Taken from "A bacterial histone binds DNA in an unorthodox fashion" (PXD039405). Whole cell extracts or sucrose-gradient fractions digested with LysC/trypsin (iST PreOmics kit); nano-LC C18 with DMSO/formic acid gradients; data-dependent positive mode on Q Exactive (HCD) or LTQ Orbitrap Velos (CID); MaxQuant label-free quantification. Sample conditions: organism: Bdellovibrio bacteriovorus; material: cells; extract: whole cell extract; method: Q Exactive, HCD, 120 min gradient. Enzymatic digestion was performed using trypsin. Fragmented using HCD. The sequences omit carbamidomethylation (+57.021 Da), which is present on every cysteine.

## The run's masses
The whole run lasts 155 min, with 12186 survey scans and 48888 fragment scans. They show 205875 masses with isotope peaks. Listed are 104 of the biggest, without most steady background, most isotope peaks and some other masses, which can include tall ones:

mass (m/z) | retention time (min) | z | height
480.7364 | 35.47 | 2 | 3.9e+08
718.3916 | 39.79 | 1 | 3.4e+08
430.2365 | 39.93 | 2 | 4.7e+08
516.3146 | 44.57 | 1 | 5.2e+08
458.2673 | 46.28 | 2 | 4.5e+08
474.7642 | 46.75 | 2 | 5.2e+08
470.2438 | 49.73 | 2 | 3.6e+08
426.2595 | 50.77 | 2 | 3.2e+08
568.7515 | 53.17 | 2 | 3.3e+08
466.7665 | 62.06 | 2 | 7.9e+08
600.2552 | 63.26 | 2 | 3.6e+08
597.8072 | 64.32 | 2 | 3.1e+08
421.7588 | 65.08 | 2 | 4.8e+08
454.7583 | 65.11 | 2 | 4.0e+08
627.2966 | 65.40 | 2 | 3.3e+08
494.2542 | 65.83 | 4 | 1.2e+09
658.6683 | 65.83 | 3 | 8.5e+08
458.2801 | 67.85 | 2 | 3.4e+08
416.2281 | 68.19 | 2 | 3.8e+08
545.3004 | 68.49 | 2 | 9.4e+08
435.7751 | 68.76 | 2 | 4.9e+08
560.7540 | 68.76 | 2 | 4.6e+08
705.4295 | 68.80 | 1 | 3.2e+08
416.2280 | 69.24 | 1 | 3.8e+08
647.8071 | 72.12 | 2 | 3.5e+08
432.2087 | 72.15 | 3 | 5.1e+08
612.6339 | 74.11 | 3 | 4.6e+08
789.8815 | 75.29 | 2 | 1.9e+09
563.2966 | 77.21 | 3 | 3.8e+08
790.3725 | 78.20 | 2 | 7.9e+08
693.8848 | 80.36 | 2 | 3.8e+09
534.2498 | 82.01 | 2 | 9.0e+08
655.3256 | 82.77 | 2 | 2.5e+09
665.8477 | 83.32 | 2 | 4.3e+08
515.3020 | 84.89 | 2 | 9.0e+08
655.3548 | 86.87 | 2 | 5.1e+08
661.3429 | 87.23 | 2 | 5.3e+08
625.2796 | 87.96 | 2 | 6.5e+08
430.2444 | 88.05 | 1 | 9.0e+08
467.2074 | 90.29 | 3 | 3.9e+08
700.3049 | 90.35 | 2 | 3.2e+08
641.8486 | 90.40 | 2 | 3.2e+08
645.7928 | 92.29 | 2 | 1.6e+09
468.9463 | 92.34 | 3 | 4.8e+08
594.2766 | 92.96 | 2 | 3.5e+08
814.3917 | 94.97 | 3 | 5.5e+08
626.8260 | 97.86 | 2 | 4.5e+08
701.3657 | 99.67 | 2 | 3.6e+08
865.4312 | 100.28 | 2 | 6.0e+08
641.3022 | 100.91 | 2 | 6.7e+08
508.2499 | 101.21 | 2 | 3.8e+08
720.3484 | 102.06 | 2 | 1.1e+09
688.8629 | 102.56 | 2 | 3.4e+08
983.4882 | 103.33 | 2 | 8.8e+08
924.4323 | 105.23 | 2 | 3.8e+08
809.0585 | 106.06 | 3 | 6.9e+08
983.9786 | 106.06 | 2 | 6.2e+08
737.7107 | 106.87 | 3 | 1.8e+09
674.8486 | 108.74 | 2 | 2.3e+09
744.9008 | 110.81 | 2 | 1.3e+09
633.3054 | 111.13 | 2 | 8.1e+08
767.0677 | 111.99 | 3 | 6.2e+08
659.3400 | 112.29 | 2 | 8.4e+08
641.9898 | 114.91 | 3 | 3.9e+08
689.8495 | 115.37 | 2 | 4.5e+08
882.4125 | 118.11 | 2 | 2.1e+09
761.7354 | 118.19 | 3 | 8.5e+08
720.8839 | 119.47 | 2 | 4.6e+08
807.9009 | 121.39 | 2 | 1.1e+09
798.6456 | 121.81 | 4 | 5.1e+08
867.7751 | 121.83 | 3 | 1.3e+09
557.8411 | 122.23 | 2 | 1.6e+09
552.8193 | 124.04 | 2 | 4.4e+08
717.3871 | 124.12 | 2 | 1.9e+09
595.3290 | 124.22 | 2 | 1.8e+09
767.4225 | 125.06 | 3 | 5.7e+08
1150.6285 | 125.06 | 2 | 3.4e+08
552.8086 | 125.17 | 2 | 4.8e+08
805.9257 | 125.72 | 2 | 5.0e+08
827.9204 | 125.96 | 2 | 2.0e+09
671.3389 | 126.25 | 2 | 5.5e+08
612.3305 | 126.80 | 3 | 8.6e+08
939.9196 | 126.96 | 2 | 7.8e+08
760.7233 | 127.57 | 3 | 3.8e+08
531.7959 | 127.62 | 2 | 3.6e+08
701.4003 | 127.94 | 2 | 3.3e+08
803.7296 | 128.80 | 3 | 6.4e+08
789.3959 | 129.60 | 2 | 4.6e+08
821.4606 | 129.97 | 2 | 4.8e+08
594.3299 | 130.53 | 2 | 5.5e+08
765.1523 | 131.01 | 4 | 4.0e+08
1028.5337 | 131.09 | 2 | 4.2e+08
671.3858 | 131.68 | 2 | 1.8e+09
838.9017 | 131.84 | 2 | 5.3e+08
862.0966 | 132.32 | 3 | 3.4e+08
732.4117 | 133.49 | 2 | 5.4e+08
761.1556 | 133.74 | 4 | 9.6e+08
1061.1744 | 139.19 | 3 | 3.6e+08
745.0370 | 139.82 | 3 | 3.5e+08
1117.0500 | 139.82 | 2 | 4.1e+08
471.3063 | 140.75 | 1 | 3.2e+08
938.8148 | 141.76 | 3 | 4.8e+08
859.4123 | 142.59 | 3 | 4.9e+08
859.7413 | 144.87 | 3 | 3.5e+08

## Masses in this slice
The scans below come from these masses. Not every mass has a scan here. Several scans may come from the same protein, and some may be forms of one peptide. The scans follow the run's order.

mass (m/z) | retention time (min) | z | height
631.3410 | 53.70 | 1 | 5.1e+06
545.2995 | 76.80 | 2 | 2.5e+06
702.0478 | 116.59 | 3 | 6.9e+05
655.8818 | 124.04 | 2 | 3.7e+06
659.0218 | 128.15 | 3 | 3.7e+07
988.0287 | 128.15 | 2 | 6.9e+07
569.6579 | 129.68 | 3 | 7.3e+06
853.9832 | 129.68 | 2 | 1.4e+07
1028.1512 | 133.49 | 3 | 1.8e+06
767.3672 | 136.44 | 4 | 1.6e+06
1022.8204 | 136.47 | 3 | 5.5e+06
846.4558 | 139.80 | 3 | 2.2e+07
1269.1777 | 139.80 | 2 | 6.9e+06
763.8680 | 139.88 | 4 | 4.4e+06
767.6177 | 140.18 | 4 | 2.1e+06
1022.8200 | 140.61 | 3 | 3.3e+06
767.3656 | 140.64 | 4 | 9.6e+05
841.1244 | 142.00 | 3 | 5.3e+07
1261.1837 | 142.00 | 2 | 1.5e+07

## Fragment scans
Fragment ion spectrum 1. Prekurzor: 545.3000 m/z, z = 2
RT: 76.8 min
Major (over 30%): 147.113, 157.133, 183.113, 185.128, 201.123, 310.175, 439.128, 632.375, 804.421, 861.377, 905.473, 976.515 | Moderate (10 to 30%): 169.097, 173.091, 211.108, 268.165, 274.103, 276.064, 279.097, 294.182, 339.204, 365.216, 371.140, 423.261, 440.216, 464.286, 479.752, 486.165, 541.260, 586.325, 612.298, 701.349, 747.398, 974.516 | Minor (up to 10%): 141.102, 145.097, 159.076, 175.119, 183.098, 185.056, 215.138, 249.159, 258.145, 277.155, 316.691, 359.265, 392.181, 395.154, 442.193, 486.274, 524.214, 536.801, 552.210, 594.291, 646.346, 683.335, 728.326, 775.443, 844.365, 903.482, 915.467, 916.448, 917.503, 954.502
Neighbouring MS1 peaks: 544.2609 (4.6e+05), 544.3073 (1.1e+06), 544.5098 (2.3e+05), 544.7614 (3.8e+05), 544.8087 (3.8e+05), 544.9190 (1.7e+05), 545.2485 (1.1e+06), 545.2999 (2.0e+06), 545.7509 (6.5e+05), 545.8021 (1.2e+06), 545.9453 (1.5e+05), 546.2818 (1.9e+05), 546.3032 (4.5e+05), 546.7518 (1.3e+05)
Plausible peptides:
  IATGDPAVAFK (very high)
From: Malate dehydrogenase (mdh, P61973)
Peak labels: y6 632.375 | a2 157.133 | y9 905.473 | y1 147.113 | b2 185.128 | y10 976.515 | y8 804.421 | y3 365.216 | int(PAVA) 339.204 | y4 464.286 | y10-H2O(2+) 479.752 | y5(2+) 268.165 | y7 747.398 | y2 294.182 | b5-H2O 440.216 | int(AT) 173.091 | int(PA) 169.097 | int(TGD) 274.103 | y6(2+) 316.691 | int(PAVAF) 486.274 | int(AT-CO) 145.097 | int(TG) 159.076 | y2-NH3 277.155 | int(PA-CO) 141.102

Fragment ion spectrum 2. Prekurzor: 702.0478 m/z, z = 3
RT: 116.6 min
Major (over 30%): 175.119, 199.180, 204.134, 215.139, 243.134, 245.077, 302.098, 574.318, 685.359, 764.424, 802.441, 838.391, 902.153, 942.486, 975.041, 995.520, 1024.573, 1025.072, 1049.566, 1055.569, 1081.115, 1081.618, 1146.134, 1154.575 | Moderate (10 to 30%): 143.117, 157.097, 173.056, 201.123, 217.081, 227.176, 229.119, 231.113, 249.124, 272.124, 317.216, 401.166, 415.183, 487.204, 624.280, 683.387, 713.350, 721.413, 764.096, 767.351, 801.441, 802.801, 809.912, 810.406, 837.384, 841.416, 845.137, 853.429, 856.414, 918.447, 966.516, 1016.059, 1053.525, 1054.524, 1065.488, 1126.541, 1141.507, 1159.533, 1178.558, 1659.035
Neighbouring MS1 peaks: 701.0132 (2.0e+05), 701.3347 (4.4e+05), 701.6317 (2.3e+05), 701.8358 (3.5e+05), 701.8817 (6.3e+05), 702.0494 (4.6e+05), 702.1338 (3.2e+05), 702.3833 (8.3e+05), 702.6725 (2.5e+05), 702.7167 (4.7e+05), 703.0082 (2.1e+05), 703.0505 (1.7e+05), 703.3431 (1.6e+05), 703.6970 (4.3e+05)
Plausible peptides:
  KDLLTAN(deam)GQIFTVQGEAIGK (moderate)
From: Malate dehydrogenase (mdh, P61973), if the peptide is right
Peak labels: b9 942.486 | y6 574.318 | b10 1055.569 | y10 1049.566 | y7-NH3 685.359 | y2 204.134 | y8 801.441 | y3 317.216

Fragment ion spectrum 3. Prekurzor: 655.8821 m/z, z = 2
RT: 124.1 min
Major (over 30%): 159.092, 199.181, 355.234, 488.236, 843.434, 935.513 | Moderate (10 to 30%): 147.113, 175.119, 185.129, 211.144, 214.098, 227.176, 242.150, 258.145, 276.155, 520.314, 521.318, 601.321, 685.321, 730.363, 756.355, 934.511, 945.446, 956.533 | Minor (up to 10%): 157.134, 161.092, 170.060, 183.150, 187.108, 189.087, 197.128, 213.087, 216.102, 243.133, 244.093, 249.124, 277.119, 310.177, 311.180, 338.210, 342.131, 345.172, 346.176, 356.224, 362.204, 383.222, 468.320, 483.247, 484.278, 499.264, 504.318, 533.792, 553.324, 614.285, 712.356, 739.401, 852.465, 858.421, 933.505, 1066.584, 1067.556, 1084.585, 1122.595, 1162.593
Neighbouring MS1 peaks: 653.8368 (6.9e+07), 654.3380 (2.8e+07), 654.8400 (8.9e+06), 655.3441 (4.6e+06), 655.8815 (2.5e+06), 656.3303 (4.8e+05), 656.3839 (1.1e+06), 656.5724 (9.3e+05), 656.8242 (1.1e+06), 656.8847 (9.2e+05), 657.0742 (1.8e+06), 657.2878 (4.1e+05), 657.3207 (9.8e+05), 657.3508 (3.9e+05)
Plausible peptides:
  ILQLLEIPDEK (very high)
From: Malate dehydrogenase (mdh, P61973)
Peak labels: y4 488.236 | b3 355.234 | a2 199.181 | y5 601.321 | y8 956.533 | b2 227.176 | int(LQ) 242.150 | y2 276.155 | y6 730.363 | y1 147.113 | y2-H2O 258.145 | int(IP) 211.144 | y9-H2O(2+) 533.792 | int(LE) 243.133 | y9-NH3 1067.556 | int(PDE) 342.131 | int(IP-CO) 183.150 | y9 1084.585 | b4 468.320 | b3-NH3 338.210 | int(QLLE) 484.278 | int(PD) 213.087 | y6-H2O 712.356 | y9-H2O 1066.584

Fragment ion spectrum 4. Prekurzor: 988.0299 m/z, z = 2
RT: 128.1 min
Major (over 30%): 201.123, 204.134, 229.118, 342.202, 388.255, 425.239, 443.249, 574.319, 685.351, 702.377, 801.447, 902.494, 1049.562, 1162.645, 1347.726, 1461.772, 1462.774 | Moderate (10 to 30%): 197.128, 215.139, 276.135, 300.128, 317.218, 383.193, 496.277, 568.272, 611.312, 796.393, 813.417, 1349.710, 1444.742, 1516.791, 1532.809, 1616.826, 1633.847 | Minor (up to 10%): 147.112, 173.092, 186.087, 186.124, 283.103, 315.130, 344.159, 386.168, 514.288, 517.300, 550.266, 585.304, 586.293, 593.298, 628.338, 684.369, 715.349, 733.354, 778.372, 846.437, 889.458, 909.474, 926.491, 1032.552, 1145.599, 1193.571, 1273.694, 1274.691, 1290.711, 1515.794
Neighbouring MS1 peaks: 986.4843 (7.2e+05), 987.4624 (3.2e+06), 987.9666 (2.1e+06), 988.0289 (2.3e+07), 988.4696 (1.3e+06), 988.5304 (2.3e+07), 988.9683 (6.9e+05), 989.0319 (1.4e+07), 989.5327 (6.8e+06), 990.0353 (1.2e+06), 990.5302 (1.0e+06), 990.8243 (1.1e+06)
Plausible peptides:
  DLLTANGQIFTVQGEAIGK (very high)
From: Malate dehydrogenase (mdh, P61973)
Peak labels: y10 1049.562 | b2 229.118 | a2 201.123 | y2 204.134 | y11 1162.645 | y7 702.377 | y9 902.494 | y6 574.319 | y14 iso1 1462.774 | b7 685.351 | b4-H2O 425.239 | b3 342.202 | y13 1347.726 | y14 1461.772 | y4 388.255 | y8 801.447 | b4 443.249 | b5-H2O 496.277 | y15 1532.809 | y3 317.218 | y16 1633.847 | int(LT) 215.139 | int(NGQ) 300.128 | y15-NH3 iso1 1516.791 | y14-NH3 1444.742 | b8 813.417 | int(LT-H2O) 197.128 | y16-NH3 1616.826 | y12 1290.711 | y7-H2O 684.369 | int(TA) 173.092 | b9-NH3 909.474 | int(AN) 186.087 | b9 926.491 | b5 514.288 | int(TANG) 344.159 | y1 147.112 | y15-NH3 1515.794 | int(QGEA) 386.168 | int(QGE) 315.130 | y2-H2O 186.124 | y5 517.300

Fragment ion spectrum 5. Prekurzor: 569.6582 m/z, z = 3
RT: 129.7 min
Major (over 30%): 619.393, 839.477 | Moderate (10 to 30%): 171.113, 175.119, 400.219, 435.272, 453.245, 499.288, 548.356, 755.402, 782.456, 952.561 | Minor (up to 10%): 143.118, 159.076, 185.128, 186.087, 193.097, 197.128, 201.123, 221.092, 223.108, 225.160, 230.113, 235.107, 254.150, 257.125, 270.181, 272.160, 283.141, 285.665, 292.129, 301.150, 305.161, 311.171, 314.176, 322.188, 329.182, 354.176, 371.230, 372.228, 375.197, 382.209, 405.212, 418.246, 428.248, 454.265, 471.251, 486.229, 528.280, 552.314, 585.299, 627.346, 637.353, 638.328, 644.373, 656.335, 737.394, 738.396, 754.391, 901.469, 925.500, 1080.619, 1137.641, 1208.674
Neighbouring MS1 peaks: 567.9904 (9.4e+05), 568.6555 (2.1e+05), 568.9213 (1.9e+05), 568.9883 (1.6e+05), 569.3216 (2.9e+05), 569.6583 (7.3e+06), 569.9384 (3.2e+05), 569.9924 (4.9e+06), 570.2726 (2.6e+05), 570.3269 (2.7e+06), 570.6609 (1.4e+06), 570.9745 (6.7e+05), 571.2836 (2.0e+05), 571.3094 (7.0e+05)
Plausible peptides:
  VAVTGAAGQIGYALLFR (very high)
From: Malate dehydrogenase (mdh, P61973)
Peak labels: y7 839.477 | y5 619.393 | y8 952.561 | y4 548.356 | y6 782.456 | b2 171.113 | y3 435.272 | b9 755.402 | y1 175.119 | b6 499.288 | a2 143.118 | y2 322.188 | y10 1137.641 | int(TGA) 230.113 | int(GQ) 186.087 | int(GY-CO) 193.097 | y2-NH3 305.161 | int(GYA) 292.129 | int(TGAA) 301.150 | int(AGQ) 257.125 | b8 627.346 | int(AVTG) 329.182 | y11 1208.674 | b3 270.181 | int(GY) 221.092 | int(IGYA) 405.212 | int(AVT-H2O) 254.150 | b4 371.230 | int(VT) 201.123 | b7-H2O 552.314 | y9 1080.619 | int(TG) 159.076 | b9-H2O 737.394 | int(YA) 235.107 | y3-NH3 418.246 | int(AVT) 272.160 | b5 428.248 | int(AL) 185.128

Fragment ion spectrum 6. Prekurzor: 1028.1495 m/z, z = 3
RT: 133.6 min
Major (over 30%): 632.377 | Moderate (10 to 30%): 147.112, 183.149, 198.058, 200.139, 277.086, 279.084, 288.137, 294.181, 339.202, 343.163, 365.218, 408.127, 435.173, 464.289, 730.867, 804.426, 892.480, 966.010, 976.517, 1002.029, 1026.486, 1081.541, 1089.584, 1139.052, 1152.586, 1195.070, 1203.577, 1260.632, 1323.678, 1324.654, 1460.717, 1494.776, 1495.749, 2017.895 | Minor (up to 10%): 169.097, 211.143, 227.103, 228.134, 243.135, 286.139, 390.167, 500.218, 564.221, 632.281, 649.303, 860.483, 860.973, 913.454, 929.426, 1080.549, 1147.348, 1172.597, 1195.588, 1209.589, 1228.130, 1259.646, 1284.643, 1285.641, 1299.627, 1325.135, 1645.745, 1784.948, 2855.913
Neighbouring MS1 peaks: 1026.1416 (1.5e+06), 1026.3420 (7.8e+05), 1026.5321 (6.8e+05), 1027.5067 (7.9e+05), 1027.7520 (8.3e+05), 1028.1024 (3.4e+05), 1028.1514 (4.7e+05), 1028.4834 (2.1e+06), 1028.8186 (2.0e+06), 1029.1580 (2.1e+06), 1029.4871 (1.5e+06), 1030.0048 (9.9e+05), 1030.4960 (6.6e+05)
Against scan 1, the neutral mass is about 1992.84 Da heavier. Shared peaks include scan 1's y1, y2, y3, y4, y6, y8 and y10.
Plausible peptides:
  GVMM(ox)ELEDCAFPLLHSM(ox)IATGDPAVAFK (high)
From: Malate dehydrogenase (mdh, P61973)
Peak labels: y6 632.377 | y17(2+) 892.480 | y3 365.218 | y2 294.181 | b3 288.137 | int(M(ox)E) 277.086 | y14 1460.717 | y10 976.517 | y21(2+) 1139.052 | y24(2+) 1324.654 | int(MM(ox)E) 408.127 | y14(2+) 730.867 | int(MM(ox)) 279.084 | y22(2+) 1203.577 | y22-NH3(2+) 1195.070 | y1 147.112 | y11 1089.584 | y18(2+) 966.010 | b4 435.173 | y8 804.426 | int(PAVA) 339.202 | int(PL-CO) 183.149 | y4 464.289 | y13 1323.678 | y20(2+) 1081.541 | b5 564.221 | int(PA) 169.097 | int(PL) 211.143 | b5-CH4SO 500.218 | int(M(ox)EL) 390.167 | int(EL) 243.135

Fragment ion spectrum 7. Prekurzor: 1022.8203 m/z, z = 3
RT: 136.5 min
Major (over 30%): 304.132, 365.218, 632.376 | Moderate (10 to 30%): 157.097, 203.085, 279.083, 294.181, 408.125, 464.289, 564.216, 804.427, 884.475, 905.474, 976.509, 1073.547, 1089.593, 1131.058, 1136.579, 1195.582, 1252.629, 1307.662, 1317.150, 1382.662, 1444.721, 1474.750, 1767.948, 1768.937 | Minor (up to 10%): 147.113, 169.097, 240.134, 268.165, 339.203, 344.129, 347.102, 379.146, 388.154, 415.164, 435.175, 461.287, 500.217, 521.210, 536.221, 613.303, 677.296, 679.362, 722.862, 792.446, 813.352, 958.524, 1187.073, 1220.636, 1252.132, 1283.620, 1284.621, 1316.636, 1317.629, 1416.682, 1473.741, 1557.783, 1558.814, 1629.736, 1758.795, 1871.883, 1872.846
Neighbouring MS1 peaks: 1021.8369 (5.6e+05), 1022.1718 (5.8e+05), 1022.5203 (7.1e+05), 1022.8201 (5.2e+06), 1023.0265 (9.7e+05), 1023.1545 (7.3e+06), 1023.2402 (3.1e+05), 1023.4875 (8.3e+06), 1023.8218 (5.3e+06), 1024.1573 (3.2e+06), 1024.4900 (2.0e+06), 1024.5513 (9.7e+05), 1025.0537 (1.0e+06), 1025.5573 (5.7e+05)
Compared with scan 6, the neutral mass is about 15.99 Da lighter. Recurring here: that scan's y1, y2, y3, y4, y6, y8, y10 and y11. Shifted by that mass, divided by the ion's charge: scan 6's y13 to 1307.662, y14 to 1444.721, y14(2+) to 722.862, y17(2+) to 884.475, y20(2+) to 1073.547.
Plausible peptides:
  GVM(ox)MELEDCAFPLLHSMIATGDPAVAFK (high)
  GVMM(ox)ELEDCAFPLLHSMIATGDPAVAFK (very low)
Localization is not certain.
From: Malate dehydrogenase (mdh, P61973)
Peak labels for the first candidate: y6 632.376 | b3 304.132 | y3 365.218 | y14 1444.721 | y17(2+) 884.475 | y10 976.509 | int(M(ox)ME) 408.125 | y13 1307.662 | y17 iso1 1768.937 | b2 157.097 | y2 294.181 | y23(2+) iso1 1252.629 | int(M(ox)M) 279.083 | y17 1767.948 | y22(2+) 1195.582 | y9 905.474 | y11 1089.593 | y8 804.427 | y20(2+) 1073.547 | b5 564.216 | y4 464.289 | y21(2+) 1131.058 | y12 1220.636 | b5-CH4SO 500.217 | b6-CH4SO 613.303 | y23(2+) 1252.132 | b4 435.175 | y1 147.113 | b6 677.296 | y14(2+) 722.862 | int(PAVA) 339.203 | int(PA) 169.097 | y5(2+) 268.165 | y24(2+) 1316.636 | b3-CH4SO 240.134 | int(DCA) 347.102 | y22-NH3(2+) 1187.073 | a5 536.221 | int(M(ox)MEL) 521.210 | int(CAF) 379.146 | int(PLLH) 461.287 | int(PLLHSM) 679.362

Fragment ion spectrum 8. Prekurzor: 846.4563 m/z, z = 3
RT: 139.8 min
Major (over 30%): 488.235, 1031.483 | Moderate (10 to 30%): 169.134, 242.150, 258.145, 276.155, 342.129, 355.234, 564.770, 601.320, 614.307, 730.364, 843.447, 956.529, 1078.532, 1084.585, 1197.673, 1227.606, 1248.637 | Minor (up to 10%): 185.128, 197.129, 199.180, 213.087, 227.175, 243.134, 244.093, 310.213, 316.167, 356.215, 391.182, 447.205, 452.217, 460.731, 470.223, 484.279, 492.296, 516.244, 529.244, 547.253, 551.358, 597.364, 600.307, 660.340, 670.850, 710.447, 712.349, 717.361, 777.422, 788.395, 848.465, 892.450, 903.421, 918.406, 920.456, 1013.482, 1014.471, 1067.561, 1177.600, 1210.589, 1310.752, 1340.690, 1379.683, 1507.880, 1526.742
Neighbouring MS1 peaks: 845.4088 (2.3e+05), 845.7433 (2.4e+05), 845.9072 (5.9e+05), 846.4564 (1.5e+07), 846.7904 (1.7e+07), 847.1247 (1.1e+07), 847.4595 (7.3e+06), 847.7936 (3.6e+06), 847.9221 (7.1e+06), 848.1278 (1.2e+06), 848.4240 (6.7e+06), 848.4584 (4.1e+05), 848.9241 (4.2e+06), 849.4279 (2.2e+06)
Compared with scan 3, this peptide measures about 1226.60 Da heavier. The peaks in common include that scan's y2, y4, y5, y6, y8 and y9.
Plausible peptides:
  IASGAM(ox)LGADQPVILQLLEIPDEK (very high)
From: Malate dehydrogenase (mdh, P61973)
Peak labels: y4 488.235 | b11 1031.483 | y7 843.447 | y5 601.320 | y2 276.155 | b13 1227.606 | int(PV-CO) 169.134 | y8 956.529 | y6 730.364 | int(LQ) 242.150 | int(ILQ) 355.234 | y10 1197.673 | y2-H2O 258.145 | int(PDE) 342.129 | y9 1084.585 | int(PV) 197.129 | b6 547.253 | y11 1310.752 | b7 660.340 | b11-H2O 1013.482 | b10 903.421 | b14 1340.690 | int(PVI) 310.213 | b9 788.395 | int(IL) 227.175 | y4-H2O 470.223 | y3 391.182 | int(QLLE) 484.279 | y9-NH3 1067.561 | int(DQ) 244.093 | y6-H2O 712.349 | int(IL-CO) 199.180 | int(PD) 213.087 | int(LE) 243.134 | b13-NH3 1210.589 | int(PVILQ) 551.358 | b2 185.128 | b8 717.361 | b6-H2O 529.244

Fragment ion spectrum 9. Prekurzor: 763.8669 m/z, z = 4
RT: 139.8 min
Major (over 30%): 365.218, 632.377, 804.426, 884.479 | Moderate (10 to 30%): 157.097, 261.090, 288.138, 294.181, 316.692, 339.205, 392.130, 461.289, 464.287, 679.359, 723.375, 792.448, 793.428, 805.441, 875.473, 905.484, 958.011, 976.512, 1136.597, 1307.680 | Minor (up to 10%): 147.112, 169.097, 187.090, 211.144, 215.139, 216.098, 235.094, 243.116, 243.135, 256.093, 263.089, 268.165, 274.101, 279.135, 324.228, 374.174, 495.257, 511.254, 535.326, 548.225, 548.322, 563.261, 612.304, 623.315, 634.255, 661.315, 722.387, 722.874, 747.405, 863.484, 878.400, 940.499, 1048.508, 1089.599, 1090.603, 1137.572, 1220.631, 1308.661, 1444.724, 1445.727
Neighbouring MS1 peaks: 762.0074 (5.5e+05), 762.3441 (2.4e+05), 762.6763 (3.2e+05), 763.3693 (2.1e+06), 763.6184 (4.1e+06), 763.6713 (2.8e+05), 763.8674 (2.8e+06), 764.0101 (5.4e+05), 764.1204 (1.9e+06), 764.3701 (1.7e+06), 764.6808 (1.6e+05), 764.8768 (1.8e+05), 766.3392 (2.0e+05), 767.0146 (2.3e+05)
Plausible peptides:
  GVMMELEDCAFPLLHSMIATGDPAVAFK via the M+2 peak (very high)
From: Malate dehydrogenase (mdh, P61973)
Peak labels: y6 632.377 | y8 804.426 | y17(2+) 884.479 | y3 365.218 | b3 288.138 | y10 976.512 | y9 905.484 | y6(2+) 316.692 | int(MME) 392.130 | y2 294.181 | int(ME) 261.090 | y17-H2O(2+) 875.473 | int(PLLHSM) 679.359 | int(PAVA) 339.205 | y13 1307.680 | y4 464.287 | b2 157.097 | y18(2+) 958.011 | y14(2+) iso1 723.375 | int(PLLH) 461.289 | int(PL) 211.144 | y1 147.112 | int(EL-CO) 215.139 | int(MM) 263.089 | int(PA) 169.097 | int(PLLHS) 548.322 | y14 iso1 1445.727 | int(TGD-H2O) 256.093 | y11 iso1 1090.603 | int(MM-CO) 235.094 | y11 1089.599 | y5(2+) 268.165 | b5 548.225 | int(EL) 243.135 | y14(2+) 722.874 | y12 1220.631 | int(TGD) 274.101 | int(MEL) 374.174 | y7 747.405 | y14 1444.724 | int(PLL) 324.228 | y5 535.326

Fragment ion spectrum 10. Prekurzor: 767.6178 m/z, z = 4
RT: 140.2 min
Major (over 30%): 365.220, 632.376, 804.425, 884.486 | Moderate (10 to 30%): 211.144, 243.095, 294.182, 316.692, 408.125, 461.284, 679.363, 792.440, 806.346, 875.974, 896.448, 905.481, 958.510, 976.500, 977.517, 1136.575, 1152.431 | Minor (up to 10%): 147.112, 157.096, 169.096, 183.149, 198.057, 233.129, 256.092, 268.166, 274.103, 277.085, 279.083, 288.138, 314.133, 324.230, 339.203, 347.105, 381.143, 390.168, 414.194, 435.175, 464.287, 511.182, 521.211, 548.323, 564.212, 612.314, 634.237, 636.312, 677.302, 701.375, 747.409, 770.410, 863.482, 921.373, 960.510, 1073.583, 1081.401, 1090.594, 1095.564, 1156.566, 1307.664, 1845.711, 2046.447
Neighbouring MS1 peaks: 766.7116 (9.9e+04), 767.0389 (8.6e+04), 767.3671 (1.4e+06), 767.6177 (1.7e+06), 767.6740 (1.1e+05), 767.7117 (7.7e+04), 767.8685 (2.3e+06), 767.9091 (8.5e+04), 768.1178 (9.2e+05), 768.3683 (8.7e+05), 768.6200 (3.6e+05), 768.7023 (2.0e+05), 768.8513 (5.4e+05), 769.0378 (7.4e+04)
Plausible peptides:
  GVMM(ox)ELEDCAFPLLHSMIATGDPAVAFK via the M+1 peak (high)
  GVM(ox)MELEDCAFPLLHSMIATGDPAVAFK via the M+1 peak (very low)
Localization is not certain.
From: Malate dehydrogenase (mdh, P61973)
Peak labels for the first candidate: y6 632.376 | y8 804.425 | y17(2+) 884.486 | y3 365.220 | y9 905.481 | y10 976.500 | y2 294.182 | y10-H2O 958.510 | int(PLLHSM) 679.363 | b7 806.346 | y6(2+) 316.692 | int(PL) 211.144 | b10 1152.431 | int(MM(ox)E) 408.125 | y17-NH3(2+) 875.974 | y13 1307.664 | y4 464.287 | y7 747.409 | y5(2+) 268.166 | b4 435.175 | int(TGD) 274.103 | b9 1081.401 | b6 677.302 | int(MM(ox)) 279.083 | int(PA) 169.096 | int(PLLHS) 548.323 | int(M(ox)E) 277.085 | y1 147.112 | b5 564.212 | b8 921.373 | int(M(ox)EL) 390.168 | int(TGD-H2O) 256.092 | int(PAVA) 339.203 | int(MM(ox)EL) 521.211 | y15-H2O(2+) 770.410 | b2 157.096 | int(PLL) 324.230 | int(PL-CO) 183.149 | b3 288.138

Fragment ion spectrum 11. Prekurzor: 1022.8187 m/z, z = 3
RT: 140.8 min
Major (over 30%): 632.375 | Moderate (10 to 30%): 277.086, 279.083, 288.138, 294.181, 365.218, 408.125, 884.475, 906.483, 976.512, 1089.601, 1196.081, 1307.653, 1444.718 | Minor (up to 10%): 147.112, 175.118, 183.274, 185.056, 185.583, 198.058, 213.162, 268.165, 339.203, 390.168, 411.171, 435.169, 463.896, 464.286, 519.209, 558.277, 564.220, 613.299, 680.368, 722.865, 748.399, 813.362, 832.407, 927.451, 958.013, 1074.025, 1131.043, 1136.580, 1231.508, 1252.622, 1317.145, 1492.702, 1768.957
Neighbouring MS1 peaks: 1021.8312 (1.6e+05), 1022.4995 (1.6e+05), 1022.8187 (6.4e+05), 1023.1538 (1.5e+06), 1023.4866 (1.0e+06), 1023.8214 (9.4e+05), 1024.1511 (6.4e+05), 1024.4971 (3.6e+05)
Same precursor as scan 7, but 4 min later. A modification may sit on another residue here, which would move the fragments between the two sites. The peaks in common include that scan's y6, y10, y11, y13, y14, y14(2+), y17(2+) and y21(2+).
Plausible peptides:
  GVMM(ox)ELEDCAFPLLHSMIATGDPAVAFK (high)
  GVM(ox)MELEDCAFPLLHSMIATGDPAVAFK (very low)
Localization is not certain.
From: Malate dehydrogenase (mdh, P61973)
Peak labels for the first candidate: y6 632.375 | y3 365.218 | y17(2+) 884.475 | y2 294.181 | int(MM(ox)E) 408.125 | y10 976.512 | y13 1307.653 | y11 1089.601 | int(MM(ox)) 279.083 | y14 1444.718 | int(M(ox)E) 277.086 | b3 288.138 | y4 464.286 | y14(2+) 722.865 | y18(2+) 958.013 | y21(2+) 1131.043 | y1 147.112 | int(M(ox)EL) 390.168 | b6-CH4SO 613.299 | b4 435.169 | int(PAVA) 339.203 | int(M(ox)ELE) 519.209 | y5(2+) 268.165 | b5 564.220

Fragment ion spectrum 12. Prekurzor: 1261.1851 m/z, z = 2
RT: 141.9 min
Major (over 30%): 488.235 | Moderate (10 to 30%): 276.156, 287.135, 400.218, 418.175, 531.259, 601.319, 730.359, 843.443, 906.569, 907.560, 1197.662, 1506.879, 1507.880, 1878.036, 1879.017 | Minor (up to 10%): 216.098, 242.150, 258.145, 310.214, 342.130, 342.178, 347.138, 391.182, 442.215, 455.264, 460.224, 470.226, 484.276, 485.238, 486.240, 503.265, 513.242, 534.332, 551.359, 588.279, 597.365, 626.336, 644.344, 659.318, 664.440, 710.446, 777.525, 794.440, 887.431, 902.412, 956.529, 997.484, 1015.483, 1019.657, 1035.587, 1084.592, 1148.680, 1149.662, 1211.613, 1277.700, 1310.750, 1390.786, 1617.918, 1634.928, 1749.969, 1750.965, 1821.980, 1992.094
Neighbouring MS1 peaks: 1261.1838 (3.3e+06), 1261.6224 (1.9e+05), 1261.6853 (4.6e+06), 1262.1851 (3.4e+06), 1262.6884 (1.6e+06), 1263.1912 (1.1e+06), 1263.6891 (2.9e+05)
Compared with scan 8, the neutral mass is about 15.99 Da lighter. Shared peaks include that scan's y4, y5, y6, y7, y8, y9, y10 and y11. Moved by the same mass: that scan's b6 to 531.259, b7 to 644.344, b10 to 887.431, b11 to 1015.483, b13 to 1211.613.
Plausible peptides:
  IASGAMLGADQPVILQLLEIPDEK (very high)
From: Malate dehydrogenase (mdh, P61973)
Peak labels: y4 488.235 | y13 iso1 1507.880 | y13 1506.879 | b6 531.259 | y5 601.319 | y2 276.156 | y17 1878.036 | y10 1197.662 | y7 843.443 | y6 730.359 | b5 400.218 | int(ASGA) 287.135 | y8 956.529 | y15 iso1 1750.965 | b7 644.344 | b11 1015.483 | y2-H2O 258.145 | a6 503.265 | b10 887.431 | int(PVILQL) 664.440 | int(ASG) 216.098 | int(PDE) 342.130 | y15 1749.969 | y3 391.182 | y11 1310.750 | b6-H2O 513.242 | y9 1084.592 | int(PVILQ) 551.359 | y4-H2O 470.226 | int(SGAM) 347.138 | y14 1634.928 | y14-NH3 1617.918 | b13 1211.613 | int(PVI) 310.214 | b11-H2O 997.484 | int(LQ) 242.150 | b7-H2O 626.336 | int(QLLE) 484.276

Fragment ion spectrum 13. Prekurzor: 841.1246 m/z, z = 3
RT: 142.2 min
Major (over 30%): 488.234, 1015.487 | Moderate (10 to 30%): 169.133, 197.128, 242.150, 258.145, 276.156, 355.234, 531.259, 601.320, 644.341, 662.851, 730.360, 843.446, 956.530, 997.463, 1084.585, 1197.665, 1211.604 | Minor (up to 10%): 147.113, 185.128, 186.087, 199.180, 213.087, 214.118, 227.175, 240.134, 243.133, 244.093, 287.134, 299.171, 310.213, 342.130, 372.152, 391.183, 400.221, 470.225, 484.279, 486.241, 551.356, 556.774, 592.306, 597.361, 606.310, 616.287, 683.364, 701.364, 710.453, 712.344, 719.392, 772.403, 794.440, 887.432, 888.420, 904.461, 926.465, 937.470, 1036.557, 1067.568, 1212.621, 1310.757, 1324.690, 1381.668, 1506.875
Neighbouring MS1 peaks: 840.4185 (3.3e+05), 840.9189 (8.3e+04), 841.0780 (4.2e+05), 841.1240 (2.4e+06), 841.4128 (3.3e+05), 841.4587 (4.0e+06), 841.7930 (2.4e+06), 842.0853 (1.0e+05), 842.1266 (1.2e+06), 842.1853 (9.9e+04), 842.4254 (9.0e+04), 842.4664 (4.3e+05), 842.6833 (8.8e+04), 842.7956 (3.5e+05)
Same neutral mass as scan 12, at another charge and at about the same time. Shared peaks include scan 12's y5, y6, y7, y8, y9, y10, y11 and y13.
Plausible peptides:
  IASGAMLGADQPVILQLLEIPDEK (very high)
From: Malate dehydrogenase (mdh, P61973)
Peak labels: y4 488.234 | b11 1015.487 | y7 843.446 | y6 730.360 | y2 276.156 | b13 1211.604 | y5 601.320 | b6 531.259 | int(LQ) 242.150 | y8 956.530 | b7 644.341 | int(PV-CO) 169.133 | int(ILQ) 355.234 | y10 1197.665 | y9 1084.585 | y2-H2O 258.145 | int(PV) 197.128 | int(PDE) 342.130 | b14 1324.690 | y11 1310.757 | int(DQ) 244.093 | y9-NH3 1067.568 | int(PVI) 310.213 | b10 887.432 | int(QLLE) 484.279 | b5 400.221 | int(IL-CO) 199.180 | b2 185.128 | y4-H2O 470.225 | y3 391.183 | int(PD) 213.087 | b9 772.403 | int(IL) 227.175 | int(GADQ) 372.152 | y1 147.113 | y13 1506.875 | int(PVILQ) 551.356 | y6-H2O 712.344 | int(LE) 243.133 | int(ASGA) 287.134 | b8 701.364

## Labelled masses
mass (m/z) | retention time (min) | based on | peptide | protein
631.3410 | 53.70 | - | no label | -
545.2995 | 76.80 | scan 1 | IATGDPAVAFK | mdh
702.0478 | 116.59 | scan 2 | KDLLTAN(deam)GQIFTVQGEAIGK (uncertain) | mdh, if the peptide is right
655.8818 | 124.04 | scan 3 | ILQLLEIPDEK | mdh
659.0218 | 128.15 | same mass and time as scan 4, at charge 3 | DLLTANGQIFTVQGEAIGK | mdh
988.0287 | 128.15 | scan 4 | DLLTANGQIFTVQGEAIGK | mdh
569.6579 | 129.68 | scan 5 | VAVTGAAGQIGYALLFR | mdh
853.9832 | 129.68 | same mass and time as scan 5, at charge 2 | VAVTGAAGQIGYALLFR | mdh
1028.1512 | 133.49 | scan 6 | GVMM(ox)ELEDCAFPLLHSM(ox)IATGDPAVAFK | mdh
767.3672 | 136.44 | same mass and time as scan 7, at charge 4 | GVM(ox)MELEDCAFPLLHSMIATGDPAVAFK (site uncertain) | mdh
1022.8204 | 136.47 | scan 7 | GVM(ox)MELEDCAFPLLHSMIATGDPAVAFK (site uncertain) | mdh
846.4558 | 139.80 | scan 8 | IASGAM(ox)LGADQPVILQLLEIPDEK | mdh
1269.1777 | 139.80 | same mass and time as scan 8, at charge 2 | IASGAM(ox)LGADQPVILQLLEIPDEK | mdh
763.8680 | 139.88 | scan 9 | GVMMELEDCAFPLLHSMIATGDPAVAFK via the M+2 peak | mdh
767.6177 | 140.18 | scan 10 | GVMM(ox)ELEDCAFPLLHSMIATGDPAVAFK via the M+1 peak (site uncertain) | mdh
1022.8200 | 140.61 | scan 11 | GVMM(ox)ELEDCAFPLLHSMIATGDPAVAFK (site uncertain) | mdh
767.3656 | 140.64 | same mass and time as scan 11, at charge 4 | GVMM(ox)ELEDCAFPLLHSMIATGDPAVAFK (site uncertain) | mdh
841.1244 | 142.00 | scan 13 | IASGAMLGADQPVILQLLEIPDEK | mdh
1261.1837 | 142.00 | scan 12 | IASGAMLGADQPVILQLLEIPDEK | mdh

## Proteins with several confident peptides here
- Scans 1, 3, 4, 5, 6, 7, 8, 9, 10, 11, 12 and 13: 6 peptides of Malate dehydrogenase (mdh, P61973). These scans cover residues 7-47, 54-81 and 102-120 of its 335 residues. Scan 2 may belong here too.